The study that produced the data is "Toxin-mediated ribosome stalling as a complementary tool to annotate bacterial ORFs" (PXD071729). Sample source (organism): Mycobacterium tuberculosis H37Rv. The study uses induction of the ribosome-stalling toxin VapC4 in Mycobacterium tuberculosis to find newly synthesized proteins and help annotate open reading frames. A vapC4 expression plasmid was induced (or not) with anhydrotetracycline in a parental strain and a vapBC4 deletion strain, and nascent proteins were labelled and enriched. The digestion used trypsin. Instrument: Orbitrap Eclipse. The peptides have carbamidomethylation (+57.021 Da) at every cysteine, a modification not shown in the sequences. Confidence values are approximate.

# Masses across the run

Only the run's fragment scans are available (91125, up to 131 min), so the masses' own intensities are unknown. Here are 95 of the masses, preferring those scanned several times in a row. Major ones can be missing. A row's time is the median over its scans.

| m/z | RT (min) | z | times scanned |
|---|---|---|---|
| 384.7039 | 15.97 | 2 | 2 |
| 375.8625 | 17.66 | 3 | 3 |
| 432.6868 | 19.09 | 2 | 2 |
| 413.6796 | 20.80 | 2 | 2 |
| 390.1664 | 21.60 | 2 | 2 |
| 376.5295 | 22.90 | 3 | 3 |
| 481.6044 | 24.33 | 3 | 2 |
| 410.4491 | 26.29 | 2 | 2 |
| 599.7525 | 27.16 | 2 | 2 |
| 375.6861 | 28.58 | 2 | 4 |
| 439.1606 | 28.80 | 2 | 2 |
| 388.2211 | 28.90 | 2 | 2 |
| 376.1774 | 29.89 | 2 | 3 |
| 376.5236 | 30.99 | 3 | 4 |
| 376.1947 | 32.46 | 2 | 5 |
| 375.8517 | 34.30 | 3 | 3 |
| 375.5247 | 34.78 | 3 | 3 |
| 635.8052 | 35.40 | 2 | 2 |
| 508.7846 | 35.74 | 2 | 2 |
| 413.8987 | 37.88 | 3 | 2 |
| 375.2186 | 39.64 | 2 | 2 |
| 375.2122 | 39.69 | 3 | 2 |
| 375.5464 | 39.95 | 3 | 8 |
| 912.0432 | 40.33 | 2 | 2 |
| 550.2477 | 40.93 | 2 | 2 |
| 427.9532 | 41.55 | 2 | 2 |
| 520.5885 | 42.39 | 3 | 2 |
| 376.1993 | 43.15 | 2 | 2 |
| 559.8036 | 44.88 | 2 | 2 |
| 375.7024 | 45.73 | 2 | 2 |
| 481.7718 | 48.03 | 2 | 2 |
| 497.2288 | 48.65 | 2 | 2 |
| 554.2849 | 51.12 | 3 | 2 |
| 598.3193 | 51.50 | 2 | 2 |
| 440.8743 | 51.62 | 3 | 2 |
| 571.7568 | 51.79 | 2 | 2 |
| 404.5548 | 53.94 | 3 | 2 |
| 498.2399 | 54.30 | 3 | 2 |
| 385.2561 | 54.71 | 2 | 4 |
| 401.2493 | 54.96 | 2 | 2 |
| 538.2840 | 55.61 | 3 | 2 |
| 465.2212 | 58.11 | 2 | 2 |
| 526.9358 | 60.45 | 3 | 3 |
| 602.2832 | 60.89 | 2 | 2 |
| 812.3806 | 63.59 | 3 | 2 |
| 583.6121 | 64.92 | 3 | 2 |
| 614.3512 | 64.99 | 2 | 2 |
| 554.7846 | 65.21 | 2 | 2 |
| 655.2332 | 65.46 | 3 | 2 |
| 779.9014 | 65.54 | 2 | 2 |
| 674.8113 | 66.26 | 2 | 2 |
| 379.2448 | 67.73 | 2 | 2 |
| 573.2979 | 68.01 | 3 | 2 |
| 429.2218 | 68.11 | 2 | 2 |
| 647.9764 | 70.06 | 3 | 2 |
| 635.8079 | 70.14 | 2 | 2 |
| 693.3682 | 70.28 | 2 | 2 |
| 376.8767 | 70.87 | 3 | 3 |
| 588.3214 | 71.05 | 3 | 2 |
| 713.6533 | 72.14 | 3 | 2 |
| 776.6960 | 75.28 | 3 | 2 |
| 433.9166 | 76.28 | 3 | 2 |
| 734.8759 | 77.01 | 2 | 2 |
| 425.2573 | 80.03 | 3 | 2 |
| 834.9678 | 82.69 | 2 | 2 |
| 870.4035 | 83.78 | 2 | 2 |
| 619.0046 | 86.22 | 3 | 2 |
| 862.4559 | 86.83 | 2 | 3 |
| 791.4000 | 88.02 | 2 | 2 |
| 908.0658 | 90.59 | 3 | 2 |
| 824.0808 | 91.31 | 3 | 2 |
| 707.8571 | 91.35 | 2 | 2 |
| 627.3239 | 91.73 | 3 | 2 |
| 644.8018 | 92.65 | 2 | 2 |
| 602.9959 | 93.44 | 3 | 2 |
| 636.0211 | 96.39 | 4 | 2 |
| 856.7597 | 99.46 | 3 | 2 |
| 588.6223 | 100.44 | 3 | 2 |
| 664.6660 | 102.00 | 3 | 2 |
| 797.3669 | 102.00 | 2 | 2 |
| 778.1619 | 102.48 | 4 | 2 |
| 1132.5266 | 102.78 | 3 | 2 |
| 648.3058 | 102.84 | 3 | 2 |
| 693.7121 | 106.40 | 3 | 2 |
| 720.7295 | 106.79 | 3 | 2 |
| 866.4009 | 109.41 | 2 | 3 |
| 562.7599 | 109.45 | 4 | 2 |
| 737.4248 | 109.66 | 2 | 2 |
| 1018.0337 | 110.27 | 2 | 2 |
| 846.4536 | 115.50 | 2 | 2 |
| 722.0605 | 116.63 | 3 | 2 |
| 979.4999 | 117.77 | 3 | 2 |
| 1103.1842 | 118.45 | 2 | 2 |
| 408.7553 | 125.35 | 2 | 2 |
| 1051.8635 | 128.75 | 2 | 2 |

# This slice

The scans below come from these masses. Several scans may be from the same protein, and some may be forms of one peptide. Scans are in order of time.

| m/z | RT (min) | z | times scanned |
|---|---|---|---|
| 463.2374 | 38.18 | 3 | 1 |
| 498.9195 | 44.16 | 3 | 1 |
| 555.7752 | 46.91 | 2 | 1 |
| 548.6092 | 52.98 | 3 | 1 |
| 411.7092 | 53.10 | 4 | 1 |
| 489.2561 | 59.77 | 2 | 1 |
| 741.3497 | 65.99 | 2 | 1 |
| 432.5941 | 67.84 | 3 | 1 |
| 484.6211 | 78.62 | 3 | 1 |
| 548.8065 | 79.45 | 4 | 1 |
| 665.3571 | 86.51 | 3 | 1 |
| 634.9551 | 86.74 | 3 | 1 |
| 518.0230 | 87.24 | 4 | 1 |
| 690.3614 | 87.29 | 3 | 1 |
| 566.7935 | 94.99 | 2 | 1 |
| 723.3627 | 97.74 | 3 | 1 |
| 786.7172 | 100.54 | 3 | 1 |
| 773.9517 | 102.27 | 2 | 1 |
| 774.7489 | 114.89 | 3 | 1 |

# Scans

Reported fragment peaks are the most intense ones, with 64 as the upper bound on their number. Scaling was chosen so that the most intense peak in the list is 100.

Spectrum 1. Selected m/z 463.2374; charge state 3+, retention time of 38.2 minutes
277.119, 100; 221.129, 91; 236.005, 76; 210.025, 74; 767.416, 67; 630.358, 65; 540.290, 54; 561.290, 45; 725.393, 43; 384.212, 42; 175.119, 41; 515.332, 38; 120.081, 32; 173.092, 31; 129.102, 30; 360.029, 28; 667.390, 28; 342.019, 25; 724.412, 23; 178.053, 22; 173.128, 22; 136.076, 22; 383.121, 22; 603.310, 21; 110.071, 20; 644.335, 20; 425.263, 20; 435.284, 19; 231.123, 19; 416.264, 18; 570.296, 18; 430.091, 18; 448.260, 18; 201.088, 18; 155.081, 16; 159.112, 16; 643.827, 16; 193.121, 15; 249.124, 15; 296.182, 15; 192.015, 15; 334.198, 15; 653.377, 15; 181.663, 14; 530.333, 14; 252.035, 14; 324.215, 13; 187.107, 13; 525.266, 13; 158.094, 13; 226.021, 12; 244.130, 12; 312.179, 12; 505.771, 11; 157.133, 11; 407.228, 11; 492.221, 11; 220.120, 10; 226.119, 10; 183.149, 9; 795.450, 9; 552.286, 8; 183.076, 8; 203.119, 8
Plausible peptides: {"TFEDKHDVQIR": "firm"}
Protein: Long-chain-fatty-acid--CoA ligase FadD13 (fadD14, O53406)
Fragment ions: 175.119 y1, 416.264 y3, 515.332 y4, 630.358 y5, 767.416 y6, 384.212 y6(2+), 448.260 y7(2+), 505.771 y8(2+), 570.296 y9(2+), 643.827 y10(2+), 249.124 b2, 158.094 y1-NH3, 561.290 y9-H2O(2+), 221.129 a2, 110.071 immonium H, 120.081 immonium F, 644.335 y10(2+) isotope

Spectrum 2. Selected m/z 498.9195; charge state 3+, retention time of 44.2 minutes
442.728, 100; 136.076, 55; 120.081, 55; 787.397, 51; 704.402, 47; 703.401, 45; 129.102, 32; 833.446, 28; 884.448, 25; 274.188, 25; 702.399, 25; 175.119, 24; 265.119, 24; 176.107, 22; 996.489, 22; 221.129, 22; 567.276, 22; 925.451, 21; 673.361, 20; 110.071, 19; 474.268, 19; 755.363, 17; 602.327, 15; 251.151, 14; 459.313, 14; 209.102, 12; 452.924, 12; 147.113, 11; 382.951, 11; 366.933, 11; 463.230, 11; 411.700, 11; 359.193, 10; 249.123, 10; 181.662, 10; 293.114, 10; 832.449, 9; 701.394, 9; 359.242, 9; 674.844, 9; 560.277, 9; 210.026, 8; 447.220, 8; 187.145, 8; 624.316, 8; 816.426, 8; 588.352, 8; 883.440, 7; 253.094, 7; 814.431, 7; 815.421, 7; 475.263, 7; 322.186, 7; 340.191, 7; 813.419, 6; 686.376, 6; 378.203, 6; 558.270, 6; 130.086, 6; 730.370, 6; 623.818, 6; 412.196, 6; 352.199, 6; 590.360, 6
Plausible peptides: {"FTLHAHDAQAEVR": "firm"}
Protein: UDP-N-acetylmuramoyl-tripeptide--D-alanyl-D-alanine ligase (murF, P9WJL1)
Fragment ions: 175.119 y1, 274.188 y2, 474.268 y4, 602.327 y5, 673.361 y6, 925.451 y8, 463.230 y8(2+), 996.489 y9, 567.276 y10(2+), 623.818 y11(2+), 249.123 b2, 411.700 b7(2+), 447.220 b8(2+), 558.270 y10-H2O(2+), 221.129 a2, 322.186 internal-LHA, 352.199 internal-TLH, 110.071 immonium H, 120.081 immonium F, 624.316 y11(2+) isotope
Probable co-eluting peptide: LPGGINSPDK (2+), giving 147.113 y1, 359.193 y3, 730.370 y7, 787.397 y8, 884.448 y9

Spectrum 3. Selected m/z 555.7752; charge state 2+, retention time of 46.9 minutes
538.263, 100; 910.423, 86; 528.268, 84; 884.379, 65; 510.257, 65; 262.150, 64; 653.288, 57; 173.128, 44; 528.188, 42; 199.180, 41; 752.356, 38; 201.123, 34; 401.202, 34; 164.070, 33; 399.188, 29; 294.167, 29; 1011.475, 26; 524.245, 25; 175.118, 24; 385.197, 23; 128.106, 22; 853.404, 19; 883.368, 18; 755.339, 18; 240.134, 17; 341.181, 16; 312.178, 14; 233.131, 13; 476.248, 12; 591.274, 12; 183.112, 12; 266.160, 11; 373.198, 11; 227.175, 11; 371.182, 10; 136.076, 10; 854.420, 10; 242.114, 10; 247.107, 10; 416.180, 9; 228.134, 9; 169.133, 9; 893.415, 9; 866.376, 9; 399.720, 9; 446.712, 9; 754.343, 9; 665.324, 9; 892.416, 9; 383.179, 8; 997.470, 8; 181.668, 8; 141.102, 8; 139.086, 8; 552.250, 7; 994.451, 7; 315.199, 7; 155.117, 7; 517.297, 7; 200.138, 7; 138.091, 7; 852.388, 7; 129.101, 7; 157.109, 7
Plausible peptides: {"VTGTVEFDSR": "firm"}
Protein: UDP-N-acetylmuramoyl-tripeptide--D-alanyl-D-alanine ligase (murF, P9WJL1)
Fragment ions: 175.118 y1, 262.150 y2, 524.245 y4, 653.288 y5, 752.356 y6, 853.404 y7, 910.423 y8, 1011.475 y9, 201.123 b2, 157.109 y1-H2O, 892.416 y8-H2O, 446.712 y8-H2O(2+), 994.451 y9-NH3, 183.112 b2-H2O, 240.134 b3-H2O, 341.181 b4-H2O, 173.128 a2, 893.415 y8-H2O isotope

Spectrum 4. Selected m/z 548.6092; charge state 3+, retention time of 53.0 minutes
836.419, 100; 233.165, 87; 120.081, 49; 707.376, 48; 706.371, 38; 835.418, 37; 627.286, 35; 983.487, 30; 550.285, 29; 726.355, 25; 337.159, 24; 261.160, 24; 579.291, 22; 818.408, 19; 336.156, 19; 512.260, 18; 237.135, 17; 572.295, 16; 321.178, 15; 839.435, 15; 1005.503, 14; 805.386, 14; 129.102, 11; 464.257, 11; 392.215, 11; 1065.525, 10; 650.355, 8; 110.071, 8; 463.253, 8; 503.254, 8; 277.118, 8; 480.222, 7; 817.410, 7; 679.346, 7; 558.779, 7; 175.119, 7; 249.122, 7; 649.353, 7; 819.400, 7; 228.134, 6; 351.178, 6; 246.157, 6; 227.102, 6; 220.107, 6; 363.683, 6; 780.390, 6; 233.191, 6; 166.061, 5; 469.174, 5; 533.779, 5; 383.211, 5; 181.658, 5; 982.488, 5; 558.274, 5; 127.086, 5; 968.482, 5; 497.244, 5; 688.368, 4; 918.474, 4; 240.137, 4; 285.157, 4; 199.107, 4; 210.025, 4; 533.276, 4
Plausible peptides: {"VHNLDPELVDEHAR": "firm"}
Protein: Uncharacterized protein Rv2742A (Rv2742A, P0DMQ8)
Fragment ions: 175.119 y1, 246.157 y2, 383.211 y3, 512.260 y4, 627.286 y5, 726.355 y6, 363.683 y6(2+), 839.435 y7, 968.482 y8, 1065.525 y9, 533.276 y9(2+), 237.135 b2, 351.178 b3, 464.257 b4, 579.291 b5, 805.386 b7, 918.474 b8, 558.274 b10-NH3(2+), 480.222 internal-HNLD, 110.071 immonium H, 533.779 y9(2+) isotope

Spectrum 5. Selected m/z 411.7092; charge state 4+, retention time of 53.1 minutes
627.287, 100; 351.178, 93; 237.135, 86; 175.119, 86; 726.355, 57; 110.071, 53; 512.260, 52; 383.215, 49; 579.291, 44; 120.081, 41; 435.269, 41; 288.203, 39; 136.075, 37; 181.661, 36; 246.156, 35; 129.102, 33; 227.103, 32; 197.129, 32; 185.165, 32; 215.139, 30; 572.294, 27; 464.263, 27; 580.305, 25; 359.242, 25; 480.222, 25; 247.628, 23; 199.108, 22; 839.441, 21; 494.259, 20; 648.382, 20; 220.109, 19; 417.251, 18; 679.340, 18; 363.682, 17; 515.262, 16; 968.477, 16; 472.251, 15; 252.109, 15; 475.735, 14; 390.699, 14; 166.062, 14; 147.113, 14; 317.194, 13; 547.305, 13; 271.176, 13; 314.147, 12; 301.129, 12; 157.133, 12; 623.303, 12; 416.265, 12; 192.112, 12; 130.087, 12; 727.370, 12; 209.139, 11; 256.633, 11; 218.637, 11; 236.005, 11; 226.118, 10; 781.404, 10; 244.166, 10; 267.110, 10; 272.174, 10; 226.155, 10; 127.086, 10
The same neutral mass as scan 4, in a different charge state and at about the same time. The peaks in common include that scan's y2, y3, y4, y5, y6, y6(2+), y7 and y8.
Plausible peptides: {"VHNLDPELVDEHAR": "firm"}
Protein: Uncharacterized protein Rv2742A (Rv2742A, P0DMQ8)
Fragment ions: 175.119 y1, 246.156 y2, 383.215 y3, 192.112 y3(2+), 512.260 y4, 256.633 y4(2+), 627.287 y5, 314.147 y5(2+), 726.355 y6, 363.682 y6(2+), 839.441 y7, 968.477 y8, 237.135 b2, 351.178 b3, 464.263 b4, 579.291 b5, 247.628 y4-H2O(2+), 475.735 y8-H2O(2+), 209.139 a2, 199.108 internal-PE-CO, 227.103 internal-PE, 252.109 internal-HN, 267.110 internal-EH, 480.222 internal-HNLD, 110.071 immonium H

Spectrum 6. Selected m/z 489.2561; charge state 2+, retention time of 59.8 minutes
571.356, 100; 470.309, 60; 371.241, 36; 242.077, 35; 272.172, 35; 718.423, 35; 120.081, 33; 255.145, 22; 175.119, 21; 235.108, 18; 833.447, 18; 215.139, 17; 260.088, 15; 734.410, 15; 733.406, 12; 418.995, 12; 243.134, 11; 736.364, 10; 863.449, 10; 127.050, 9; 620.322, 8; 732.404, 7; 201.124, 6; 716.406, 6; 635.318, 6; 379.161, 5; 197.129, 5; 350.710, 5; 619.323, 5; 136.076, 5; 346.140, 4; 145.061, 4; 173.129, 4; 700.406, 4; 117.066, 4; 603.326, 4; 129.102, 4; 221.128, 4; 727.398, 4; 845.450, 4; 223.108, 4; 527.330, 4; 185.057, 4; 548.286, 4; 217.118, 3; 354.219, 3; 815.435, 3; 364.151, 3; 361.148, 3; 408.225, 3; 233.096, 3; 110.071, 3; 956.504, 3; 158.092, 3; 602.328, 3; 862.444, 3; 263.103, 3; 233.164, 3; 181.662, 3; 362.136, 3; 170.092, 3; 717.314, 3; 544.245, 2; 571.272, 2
Plausible peptides: {"GSDFTVVPR": "firm"}
Protein: Glutathione hydrolase proenzyme (ggtA, I6X9S5)
Fragment ions: 175.119 y1, 272.172 y2, 371.241 y3, 470.309 y4, 571.356 y5, 718.423 y6, 833.447 y7, 145.061 b2, 260.088 b3, 158.092 y1-NH3, 255.145 y2-NH3, 350.710 y6-H2O(2+), 815.435 y7-H2O, 408.225 y7-H2O(2+), 127.050 b2-H2O, 242.077 b3-H2O, 117.066 a2, 173.129 internal-TV-CO, 197.129 internal-VP, 201.124 internal-TV, 235.108 internal-DF-CO, 263.103 internal-DF, 346.140 internal-DFT-H2O, 364.151 internal-DFT, 120.081 immonium F

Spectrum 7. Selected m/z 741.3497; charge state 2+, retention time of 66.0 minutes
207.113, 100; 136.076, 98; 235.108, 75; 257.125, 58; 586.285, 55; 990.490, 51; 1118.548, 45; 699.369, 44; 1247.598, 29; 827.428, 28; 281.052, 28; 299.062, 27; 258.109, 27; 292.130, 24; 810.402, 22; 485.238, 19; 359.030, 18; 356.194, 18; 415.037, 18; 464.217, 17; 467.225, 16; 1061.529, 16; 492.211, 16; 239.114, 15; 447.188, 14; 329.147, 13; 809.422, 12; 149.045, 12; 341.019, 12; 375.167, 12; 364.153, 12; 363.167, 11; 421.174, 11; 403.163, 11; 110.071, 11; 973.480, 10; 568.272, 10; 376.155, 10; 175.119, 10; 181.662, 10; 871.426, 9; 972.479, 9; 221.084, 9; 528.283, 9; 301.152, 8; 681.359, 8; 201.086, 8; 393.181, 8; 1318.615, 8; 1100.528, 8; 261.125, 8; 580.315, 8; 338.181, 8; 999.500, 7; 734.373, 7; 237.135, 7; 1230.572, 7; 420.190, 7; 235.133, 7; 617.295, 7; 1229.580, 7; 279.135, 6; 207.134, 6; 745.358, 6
Plausible peptides: {"YAEGAYQITEVHT": "firm"}
Protein: Long-chain-fatty-acid--CoA ligase FadD13 (fadD14, O53406)
Fragment ions: 257.125 y2, 356.194 y3, 485.238 y4, 586.285 y5, 699.369 y6, 827.428 y7, 990.490 y8, 1061.529 y9, 1118.548 y10, 1247.598 y11, 235.108 b2, 364.153 b3, 421.174 b4, 492.211 b5, 239.114 y2-H2O, 338.181 y3-H2O, 467.225 y4-H2O, 568.272 y5-H2O, 681.359 y6-H2O, 809.422 y7-H2O, 810.402 y7-NH3, 972.479 y8-H2O, 1100.528 y10-H2O, 1229.580 y11-H2O, 1230.572 y11-NH3, 403.163 b4-H2O, 207.113 a2, 464.217 a5, 201.086 internal-AE, 237.135 internal-VH, 258.109 internal-AEG, 292.130 internal-YQ, 329.147 internal-AEGA, 363.167 internal-AYQ, 420.190 internal-GAYQ, 110.071 immonium H, 136.076 immonium Y, 973.480 y8-H2O isotope

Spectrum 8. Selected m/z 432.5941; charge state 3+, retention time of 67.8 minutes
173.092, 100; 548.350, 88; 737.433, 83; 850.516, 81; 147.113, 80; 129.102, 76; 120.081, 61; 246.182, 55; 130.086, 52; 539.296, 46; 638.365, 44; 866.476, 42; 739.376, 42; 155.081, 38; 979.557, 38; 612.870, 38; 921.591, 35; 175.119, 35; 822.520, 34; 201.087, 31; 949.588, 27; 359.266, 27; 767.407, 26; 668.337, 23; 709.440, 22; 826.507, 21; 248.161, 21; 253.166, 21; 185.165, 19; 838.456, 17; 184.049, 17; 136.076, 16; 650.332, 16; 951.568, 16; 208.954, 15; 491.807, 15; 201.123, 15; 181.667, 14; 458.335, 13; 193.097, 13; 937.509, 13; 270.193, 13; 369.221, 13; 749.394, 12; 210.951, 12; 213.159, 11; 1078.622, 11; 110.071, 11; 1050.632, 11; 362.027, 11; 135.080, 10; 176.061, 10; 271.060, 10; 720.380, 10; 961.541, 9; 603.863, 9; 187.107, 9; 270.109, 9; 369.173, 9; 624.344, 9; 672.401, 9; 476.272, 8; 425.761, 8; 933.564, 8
Plausible peptides: {"AELRPGDVVLVK": "firm"}
Protein: UDP-N-acetylmuramoyl-tripeptide--D-alanyl-D-alanine ligase (murF, P9WJL1)
Fragment ions: 147.113 y1, 246.182 y2, 359.266 y3, 458.335 y4, 826.507 y8, 491.807 y9(2+), 548.350 y10(2+), 612.870 y11(2+), 201.087 b2, 624.344 b6, 739.376 b7, 937.509 b9, 129.102 y1-H2O, 130.086 y1-NH3, 603.863 y11-H2O(2+), 173.092 a2, 270.109 internal-PGD

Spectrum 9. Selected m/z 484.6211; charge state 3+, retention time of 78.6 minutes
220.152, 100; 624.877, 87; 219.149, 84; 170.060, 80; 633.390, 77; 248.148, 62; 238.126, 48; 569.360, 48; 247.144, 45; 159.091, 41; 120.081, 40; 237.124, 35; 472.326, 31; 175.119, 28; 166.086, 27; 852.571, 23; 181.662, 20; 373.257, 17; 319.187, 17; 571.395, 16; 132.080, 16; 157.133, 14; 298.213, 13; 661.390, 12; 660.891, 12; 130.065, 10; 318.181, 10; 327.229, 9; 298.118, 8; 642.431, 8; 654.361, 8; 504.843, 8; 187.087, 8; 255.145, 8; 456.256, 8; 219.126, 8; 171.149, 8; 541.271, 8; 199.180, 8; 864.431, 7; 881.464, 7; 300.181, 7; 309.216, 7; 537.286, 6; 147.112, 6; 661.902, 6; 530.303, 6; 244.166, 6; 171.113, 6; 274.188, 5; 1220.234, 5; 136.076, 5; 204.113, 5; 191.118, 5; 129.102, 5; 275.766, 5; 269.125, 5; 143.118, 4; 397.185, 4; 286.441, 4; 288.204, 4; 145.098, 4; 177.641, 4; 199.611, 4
Plausible peptides: {"WQERPLAVVVVR": "firm"}
Protein: Long-chain-fatty-acid--CoA ligase FadD13 (fadD14, O53406)
Fragment ions: 175.119 y1, 274.188 y2, 373.257 y3, 472.326 y4, 571.395 y5, 642.431 y6, 852.571 y8, 504.843 y9(2+), 569.360 y10(2+), 633.390 y11(2+), 881.464 b7, 624.877 y11-NH3(2+), 298.118 b2-NH3, 864.431 b7-NH3, 298.213 internal-VVV, 159.091 immonium W

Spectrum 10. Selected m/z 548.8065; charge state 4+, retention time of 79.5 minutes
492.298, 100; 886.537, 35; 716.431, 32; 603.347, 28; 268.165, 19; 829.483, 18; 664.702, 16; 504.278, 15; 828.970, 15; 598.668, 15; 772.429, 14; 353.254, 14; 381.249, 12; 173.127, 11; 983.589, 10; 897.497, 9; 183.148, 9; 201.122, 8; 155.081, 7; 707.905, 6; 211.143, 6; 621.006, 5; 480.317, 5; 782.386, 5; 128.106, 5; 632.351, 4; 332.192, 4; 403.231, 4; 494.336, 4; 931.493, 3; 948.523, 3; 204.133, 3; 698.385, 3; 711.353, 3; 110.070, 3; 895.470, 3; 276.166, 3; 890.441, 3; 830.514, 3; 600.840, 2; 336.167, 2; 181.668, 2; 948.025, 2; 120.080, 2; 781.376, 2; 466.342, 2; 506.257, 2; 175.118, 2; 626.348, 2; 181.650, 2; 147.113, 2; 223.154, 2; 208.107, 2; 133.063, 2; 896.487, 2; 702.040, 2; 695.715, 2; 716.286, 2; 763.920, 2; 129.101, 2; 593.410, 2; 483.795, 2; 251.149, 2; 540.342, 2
Plausible peptides: {"VTPTHIETLLRPSLQTETR": "firm"}
Protein: Probable pyruvate, phosphate dikinase PpdK (ppdK, O06579)
Fragment ions: 175.118 y1, 276.166 y2, 506.257 y4, 931.493 y8, 600.840 y10(2+), 707.905 y12(2+), 772.429 y13(2+), 828.970 y14(2+), 897.497 y15(2+), 598.668 y15(3+), 948.025 y16(2+), 632.351 y16(3+), 664.702 y17(3+), 698.385 y18(3+), 201.122 b2, 763.920 y13-NH3(2+), 173.127 a2, 336.167 internal-PTH, 110.070 immonium H, 948.523 y16(2+) isotope
Probable co-eluting peptide: LPGLLVTAGAGK (2+), giving 147.113 y1, 204.133 y2, 211.143 b2, 268.165 b3, 332.192 y4, 381.249 b4, 403.231 y5, 494.336 b5, 504.278 y6, 603.347 y7, 716.431 y8, 886.537 y10, 983.589 y11

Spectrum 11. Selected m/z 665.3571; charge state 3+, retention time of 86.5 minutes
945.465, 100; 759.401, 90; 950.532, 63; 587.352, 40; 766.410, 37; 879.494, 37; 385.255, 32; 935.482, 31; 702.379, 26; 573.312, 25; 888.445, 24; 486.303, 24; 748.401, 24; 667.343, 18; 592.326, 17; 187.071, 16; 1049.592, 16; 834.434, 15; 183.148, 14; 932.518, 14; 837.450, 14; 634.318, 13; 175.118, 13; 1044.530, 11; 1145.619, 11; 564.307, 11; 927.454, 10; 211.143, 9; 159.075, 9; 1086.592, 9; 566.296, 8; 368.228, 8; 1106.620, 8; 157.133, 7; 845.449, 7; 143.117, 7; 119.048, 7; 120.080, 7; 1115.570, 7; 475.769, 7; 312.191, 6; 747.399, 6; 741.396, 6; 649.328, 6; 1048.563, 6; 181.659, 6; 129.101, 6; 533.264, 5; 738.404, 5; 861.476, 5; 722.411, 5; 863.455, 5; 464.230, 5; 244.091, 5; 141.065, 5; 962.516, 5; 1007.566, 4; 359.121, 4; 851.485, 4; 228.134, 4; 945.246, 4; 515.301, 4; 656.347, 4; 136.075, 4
Plausible peptides: {"LDTVHTVIAVGEGDTTPLR": "firm"}
Protein: Long-chain-fatty-acid--CoA ligase FadD13 (fadD14, O53406)
Fragment ions: 175.118 y1, 385.255 y3, 486.303 y4, 587.352 y5, 702.379 y6, 759.401 y7, 888.445 y8, 945.465 y9, 1044.530 y10, 1115.570 y11, 566.296 b5, 667.343 b6, 766.410 b7, 879.494 b8, 950.532 b9, 475.769 b9(2+), 1049.592 b10, 1106.620 b11, 368.228 y3-NH3, 741.396 y7-H2O, 927.454 y9-H2O, 464.230 y9-H2O(2+), 649.328 b6-H2O, 748.401 b7-H2O, 861.476 b8-H2O, 932.518 b9-H2O, 159.075 internal-GE-CO, 183.148 internal-PL-CO, 187.071 internal-GE, 211.143 internal-PL, 228.134 internal-AVG, 244.091 internal-GEG, 312.191 internal-TPL, 359.121 internal-GEGD

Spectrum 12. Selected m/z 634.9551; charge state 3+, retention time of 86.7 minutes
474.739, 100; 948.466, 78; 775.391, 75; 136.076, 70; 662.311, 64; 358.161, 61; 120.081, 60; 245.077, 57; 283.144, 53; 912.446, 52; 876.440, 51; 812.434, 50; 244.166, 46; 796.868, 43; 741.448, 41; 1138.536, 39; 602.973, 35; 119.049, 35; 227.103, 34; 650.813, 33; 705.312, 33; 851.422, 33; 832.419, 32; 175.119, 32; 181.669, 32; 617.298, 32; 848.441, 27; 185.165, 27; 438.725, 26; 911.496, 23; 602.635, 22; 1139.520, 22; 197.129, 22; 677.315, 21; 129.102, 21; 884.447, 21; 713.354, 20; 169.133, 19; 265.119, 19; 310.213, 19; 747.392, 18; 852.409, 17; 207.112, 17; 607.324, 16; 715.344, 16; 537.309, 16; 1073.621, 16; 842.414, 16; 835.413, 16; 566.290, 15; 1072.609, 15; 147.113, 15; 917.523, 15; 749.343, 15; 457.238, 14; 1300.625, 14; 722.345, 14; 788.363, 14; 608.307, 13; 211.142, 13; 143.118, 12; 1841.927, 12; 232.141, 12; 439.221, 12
Plausible peptides: {"YFYESFTDKDEFVGR": "firm"}
Protein: Possible transcriptional regulatory protein (Possibly TetR-family) (Rv0275c, L7N6A2)
Fragment ions: 175.119 y1, 232.141 y2, 607.324 y5, 722.345 y6, 1300.625 y11, 650.813 y11(2+), 715.344 y12(2+), 796.868 y13(2+), 705.312 y6-NH3, 832.419 y7-H2O, 788.363 y13-NH3(2+), 283.144 a2, 120.081 immonium F, 136.076 immonium Y

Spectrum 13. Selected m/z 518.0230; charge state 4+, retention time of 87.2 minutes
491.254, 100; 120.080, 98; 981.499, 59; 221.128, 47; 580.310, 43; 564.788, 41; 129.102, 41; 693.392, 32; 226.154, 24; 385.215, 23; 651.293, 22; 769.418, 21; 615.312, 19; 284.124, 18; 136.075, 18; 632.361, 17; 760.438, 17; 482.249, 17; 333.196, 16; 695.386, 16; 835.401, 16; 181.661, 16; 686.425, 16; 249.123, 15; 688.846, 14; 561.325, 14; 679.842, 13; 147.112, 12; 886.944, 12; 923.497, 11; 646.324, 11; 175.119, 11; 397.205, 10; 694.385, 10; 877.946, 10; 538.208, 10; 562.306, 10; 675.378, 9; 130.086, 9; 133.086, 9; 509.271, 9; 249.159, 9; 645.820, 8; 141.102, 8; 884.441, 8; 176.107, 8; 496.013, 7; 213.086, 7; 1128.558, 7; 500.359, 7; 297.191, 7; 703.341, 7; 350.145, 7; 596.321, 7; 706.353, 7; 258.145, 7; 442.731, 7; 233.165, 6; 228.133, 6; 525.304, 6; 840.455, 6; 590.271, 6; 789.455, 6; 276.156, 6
Plausible peptides: {"APKPGELFTFPDHAATLEK": "firm"}
Protein: Glutathione hydrolase proenzyme (ggtA, I6X9S5)
Fragment ions: 147.112 y1, 276.156 y2, 561.325 y5, 632.361 y6, 769.418 y7, 385.215 y7(2+), 884.441 y8, 442.731 y8(2+), 981.499 y9, 491.254 y9(2+), 1128.558 y10, 564.788 y10(2+), 615.312 y11(2+), 688.846 y12(2+), 886.944 y16(2+), 297.191 b3, 580.310 b6, 693.392 b7, 840.455 b8, 129.102 y1-H2O, 130.086 y1-NH3, 258.145 y2-H2O, 482.249 y9-H2O(2+), 679.842 y12-H2O(2+), 877.946 y16-H2O(2+), 675.378 b7-H2O, 923.497 b9-H2O, 141.102 a2, 213.086 internal-PD, 221.128 internal-FT-CO, 226.154 internal-PK, 249.123 internal-FT, 284.124 internal-PGE, 350.145 internal-PDH, 397.205 internal-PGEL, 509.271 internal-PKPGE, 120.080 immonium F

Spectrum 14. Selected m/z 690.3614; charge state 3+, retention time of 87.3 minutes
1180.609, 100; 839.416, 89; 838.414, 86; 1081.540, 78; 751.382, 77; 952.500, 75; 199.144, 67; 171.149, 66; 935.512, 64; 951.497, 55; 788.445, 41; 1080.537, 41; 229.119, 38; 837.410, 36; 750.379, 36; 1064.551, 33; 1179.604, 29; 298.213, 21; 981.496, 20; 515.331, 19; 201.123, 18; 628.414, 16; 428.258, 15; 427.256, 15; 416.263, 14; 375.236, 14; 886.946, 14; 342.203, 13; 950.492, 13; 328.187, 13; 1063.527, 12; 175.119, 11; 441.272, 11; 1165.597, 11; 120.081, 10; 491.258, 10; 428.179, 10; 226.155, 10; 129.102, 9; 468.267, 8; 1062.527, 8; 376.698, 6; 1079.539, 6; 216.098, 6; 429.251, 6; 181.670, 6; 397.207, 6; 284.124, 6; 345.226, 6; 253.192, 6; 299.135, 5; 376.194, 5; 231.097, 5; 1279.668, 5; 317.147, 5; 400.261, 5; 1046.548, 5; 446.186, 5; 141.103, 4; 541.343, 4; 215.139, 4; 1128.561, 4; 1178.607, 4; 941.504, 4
The same neutral mass as scan 13, at another charge and at about the same time. Shared peaks include that scan's y9, y9(2+), y10 and y16(2+).
Plausible peptides: {"APKPGELFTFPDHAATLEK": "tentative"}
Protein: Glutathione hydrolase proenzyme (ggtA, I6X9S5), if the peptide is right
Fragment ions: 981.496 y9, 491.258 y9(2+), 1128.561 y10, 838.414 y15(2+), 886.946 y16(2+), 941.504 b9, 129.102 y1-H2O, 376.698 y7-NH3(2+), 141.103 a2, 120.081 immonium F
Probable co-eluting peptide: SGATEFCIVAAVR (2+), giving 175.119 y1, 216.098 b3, 317.147 b4, 416.263 y4, 446.186 b5, 515.331 y5, 628.414 y6, 788.445 y7, 935.512 y8, 1064.551 y9, 1165.597 y10

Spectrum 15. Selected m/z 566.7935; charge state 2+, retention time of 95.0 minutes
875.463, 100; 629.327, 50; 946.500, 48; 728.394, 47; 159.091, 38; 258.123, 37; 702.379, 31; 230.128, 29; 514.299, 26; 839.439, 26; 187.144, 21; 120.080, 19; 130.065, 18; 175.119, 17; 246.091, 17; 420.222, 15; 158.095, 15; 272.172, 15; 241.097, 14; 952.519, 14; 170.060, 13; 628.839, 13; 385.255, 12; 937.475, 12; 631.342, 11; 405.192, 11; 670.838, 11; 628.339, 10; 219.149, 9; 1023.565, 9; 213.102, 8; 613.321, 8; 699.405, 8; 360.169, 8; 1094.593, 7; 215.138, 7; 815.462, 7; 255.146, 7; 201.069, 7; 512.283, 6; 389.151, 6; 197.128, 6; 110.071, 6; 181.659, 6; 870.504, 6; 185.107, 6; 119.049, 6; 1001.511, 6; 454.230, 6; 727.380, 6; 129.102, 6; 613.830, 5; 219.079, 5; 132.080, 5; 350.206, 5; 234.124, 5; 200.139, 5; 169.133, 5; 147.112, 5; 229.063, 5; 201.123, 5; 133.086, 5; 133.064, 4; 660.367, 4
Plausible peptides: {"WAFVDEIPR": "firm"}
Protein: Long-chain-fatty-acid--CoA ligase FadD13 (fadD14, O53406)
Fragment ions: 175.119 y1, 272.172 y2, 385.255 y3, 514.299 y4, 629.327 y5, 728.394 y6, 875.463 y7, 946.500 y8, 258.123 b2, 405.192 b3, 255.146 y2-NH3, 230.128 a2, 120.080 immonium F, 159.091 immonium W

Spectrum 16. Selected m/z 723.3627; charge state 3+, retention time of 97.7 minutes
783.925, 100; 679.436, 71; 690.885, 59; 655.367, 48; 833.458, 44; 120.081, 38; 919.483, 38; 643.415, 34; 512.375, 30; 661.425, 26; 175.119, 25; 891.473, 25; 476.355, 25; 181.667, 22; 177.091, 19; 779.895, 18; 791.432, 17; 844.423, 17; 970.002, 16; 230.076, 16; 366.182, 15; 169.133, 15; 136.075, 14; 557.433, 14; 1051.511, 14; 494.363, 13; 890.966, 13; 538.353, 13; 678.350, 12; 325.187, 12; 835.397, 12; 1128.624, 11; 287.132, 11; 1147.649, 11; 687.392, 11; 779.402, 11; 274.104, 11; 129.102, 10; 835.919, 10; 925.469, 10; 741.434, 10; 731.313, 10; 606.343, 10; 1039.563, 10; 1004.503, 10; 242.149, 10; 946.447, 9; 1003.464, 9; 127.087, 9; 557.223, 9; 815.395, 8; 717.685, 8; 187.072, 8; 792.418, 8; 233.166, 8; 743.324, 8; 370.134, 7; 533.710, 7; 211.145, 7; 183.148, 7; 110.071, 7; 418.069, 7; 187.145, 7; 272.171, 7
Plausible peptides: {"DNTGDVWAGPVSLDELARPR": "firm"}
Protein: UDP-N-acetylmuramoyl-tripeptide--D-alanyl-D-alanine ligase (murF, P9WJL1)
Fragment ions: 175.119 y1, 272.171 y2, 741.434 y6, 655.367 y12(2+), 690.885 y13(2+), 783.925 y14(2+), 833.458 y15(2+), 890.966 y16(2+), 919.483 y17(2+), 970.002 y18(2+), 230.076 b2, 1039.563 y9-NH3, 370.134 b4-H2O, 717.685 precursor-NH3(3+), 274.104 internal-TGD, 325.187 internal-AGPV, 891.473 y16(2+) isotope

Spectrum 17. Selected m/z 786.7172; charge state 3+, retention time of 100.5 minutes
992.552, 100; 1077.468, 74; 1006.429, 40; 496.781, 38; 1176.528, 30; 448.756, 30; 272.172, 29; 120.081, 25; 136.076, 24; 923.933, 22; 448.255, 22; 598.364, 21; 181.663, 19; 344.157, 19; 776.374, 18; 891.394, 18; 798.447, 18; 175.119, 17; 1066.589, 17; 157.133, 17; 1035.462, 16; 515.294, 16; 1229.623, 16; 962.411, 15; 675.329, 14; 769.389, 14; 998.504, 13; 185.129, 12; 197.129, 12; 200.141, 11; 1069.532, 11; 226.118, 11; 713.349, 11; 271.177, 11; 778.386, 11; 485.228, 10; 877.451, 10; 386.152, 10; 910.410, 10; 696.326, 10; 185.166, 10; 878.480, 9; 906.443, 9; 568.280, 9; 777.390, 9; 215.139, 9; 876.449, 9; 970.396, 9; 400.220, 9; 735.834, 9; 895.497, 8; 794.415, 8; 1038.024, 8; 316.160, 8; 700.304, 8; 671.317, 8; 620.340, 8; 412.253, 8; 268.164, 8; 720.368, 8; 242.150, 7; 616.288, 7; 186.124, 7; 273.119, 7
Plausible peptides: {"ASNAAGLGAVADALVADDTCGSVRP": "firm"}
Protein: UDP-N-acetylmuramoyl-tripeptide--D-alanyl-D-alanine ligase (murF, P9WJL1)
Fragment ions: 272.172 y2, 186.124 y3(2+), 515.294 y5, 675.329 y6, 776.374 y7, 891.394 y8, 1006.429 y9, 1077.468 y10, 1176.528 y11, 273.119 b3, 344.157 b4, 713.349 b9, 998.504 b12, 1069.532 b13, 568.280 b7-NH3, 696.326 b9-NH3, 794.415 b10-H2O, 316.160 a4, 242.150 internal-AGL
Probable co-eluting peptide: IAAGVYETAFAATVPPPVIEANR (3+), giving 175.119 y1, 185.129 b2, 412.253 b5, 798.447 y7, 876.449 b9, 895.497 y8, 992.552 y9

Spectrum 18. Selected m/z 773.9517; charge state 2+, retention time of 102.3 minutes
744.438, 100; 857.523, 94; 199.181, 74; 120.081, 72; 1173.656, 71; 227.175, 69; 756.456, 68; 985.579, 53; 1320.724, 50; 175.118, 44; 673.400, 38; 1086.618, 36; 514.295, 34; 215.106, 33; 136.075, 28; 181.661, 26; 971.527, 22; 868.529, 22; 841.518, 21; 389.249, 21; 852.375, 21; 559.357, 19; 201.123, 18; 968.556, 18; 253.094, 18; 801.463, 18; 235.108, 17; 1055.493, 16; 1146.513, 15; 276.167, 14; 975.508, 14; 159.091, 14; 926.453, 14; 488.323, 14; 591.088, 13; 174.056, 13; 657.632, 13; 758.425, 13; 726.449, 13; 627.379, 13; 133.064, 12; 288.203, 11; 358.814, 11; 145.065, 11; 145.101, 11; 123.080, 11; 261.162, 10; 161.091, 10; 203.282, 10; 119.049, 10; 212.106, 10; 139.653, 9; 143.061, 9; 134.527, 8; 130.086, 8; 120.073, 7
Plausible peptides: {"LLFSTQLANAVITR": "firm"}
Protein: Possible transcriptional regulatory protein (Possibly TetR-family) (Rv0275c, L7N6A2)
Fragment ions: 175.118 y1, 276.167 y2, 389.249 y3, 488.323 y4, 559.357 y5, 673.400 y6, 744.438 y7, 857.523 y8, 985.579 y9, 1086.618 y10, 1173.656 y11, 1320.724 y12, 227.175 b2, 968.556 y9-NH3, 971.527 b9-NH3, 199.181 a2, 235.108 internal-FS, 261.162 internal-LF, 120.081 immonium F

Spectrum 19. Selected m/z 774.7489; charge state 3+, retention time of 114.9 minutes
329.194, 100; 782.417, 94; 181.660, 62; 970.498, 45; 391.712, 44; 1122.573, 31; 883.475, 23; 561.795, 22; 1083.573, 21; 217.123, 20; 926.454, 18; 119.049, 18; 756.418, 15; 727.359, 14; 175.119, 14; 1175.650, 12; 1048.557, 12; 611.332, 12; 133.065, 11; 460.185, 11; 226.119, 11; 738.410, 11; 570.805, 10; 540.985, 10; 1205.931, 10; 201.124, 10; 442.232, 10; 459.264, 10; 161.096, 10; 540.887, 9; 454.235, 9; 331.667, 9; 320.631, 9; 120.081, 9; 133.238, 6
Plausible peptides: {"ADLGQLEQALTVLSTPQLDPGR": "good"}
Protein: Tetratrico peptide repeat group 5 domain-containing protein (Rv1691, O33193)
Fragment ions: 175.119 y1, 329.194 y3, 782.417 y7, 391.712 y7(2+), 883.475 y8, 442.232 y8(2+), 970.498 y9, 1083.573 y10, 727.359 b7, 926.454 b9, 1122.573 b11-H2O, 201.124 internal-TV, 226.119 internal-PQ

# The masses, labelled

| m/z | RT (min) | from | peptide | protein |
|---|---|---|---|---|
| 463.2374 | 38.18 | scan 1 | TFEDKHDVQIR | fadD14 |
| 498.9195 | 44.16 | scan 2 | FTLHAHDAQAEVR | murF |
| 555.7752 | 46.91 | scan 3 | VTGTVEFDSR | murF |
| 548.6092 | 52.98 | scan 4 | VHNLDPELVDEHAR | Rv2742A |
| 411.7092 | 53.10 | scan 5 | VHNLDPELVDEHAR | Rv2742A |
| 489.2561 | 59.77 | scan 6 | GSDFTVVPR | ggtA |
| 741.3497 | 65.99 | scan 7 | YAEGAYQITEVHT | fadD14 |
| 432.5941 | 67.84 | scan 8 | AELRPGDVVLVK | murF |
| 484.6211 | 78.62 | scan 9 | WQERPLAVVVVR | fadD14 |
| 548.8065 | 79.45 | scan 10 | VTPTHIETLLRPSLQTETR | ppdK |
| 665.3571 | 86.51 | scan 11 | LDTVHTVIAVGEGDTTPLR | fadD14 |
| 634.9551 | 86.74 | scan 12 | YFYESFTDKDEFVGR | Possible transcriptional regulatory protein (Possibly TetR-family) (L7N6A2) |
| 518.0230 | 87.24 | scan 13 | APKPGELFTFPDHAATLEK | ggtA |
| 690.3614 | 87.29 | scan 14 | APKPGELFTFPDHAATLEK (uncertain) | ggtA, if the peptide is right |
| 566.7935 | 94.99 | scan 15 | WAFVDEIPR | fadD14 |
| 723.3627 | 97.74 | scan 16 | DNTGDVWAGPVSLDELARPR | murF |
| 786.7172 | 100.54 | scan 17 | ASNAAGLGAVADALVADDTCGSVRP | murF |
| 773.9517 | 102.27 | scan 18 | LLFSTQLANAVITR | Possible transcriptional regulatory protein (Possibly TetR-family) (L7N6A2) |
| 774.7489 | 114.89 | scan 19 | ADLGQLEQALTVLSTPQLDPGR | Tetratrico peptide repeat group 5 domain-containing protein (O33193) |

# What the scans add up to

- Scans 1, 7, 9, 11 and 15: 5 peptides of Long-chain-fatty-acid--CoA ligase FadD13 (fadD14, O53406). These scans cover residues 131-149, 314-324, 470-481, 508-516 and 531-543 of its 543 residues.
- Scans 2, 3, 8, 16 and 17: 5 peptides of UDP-N-acetylmuramoyl-tripeptide--D-alanyl-D-alanine ligase (murF, P9WJL1). These scans cover residues 30-39, 270-302 and 474-510 of its 510 residues.
- Scans 6 and 13: 2 peptides of Glutathione hydrolase proenzyme (ggtA, I6X9S5). These scans cover residues 165-183 and 373-381 of its 512 residues. Scan 14 may belong here too.
- Scans 12 and 18: 2 peptides of Possible transcriptional regulatory protein (Possibly TetR-family) (Rv0275c, L7N6A2). These scans cover residues 57-71 and 117-130 of its 241 residues.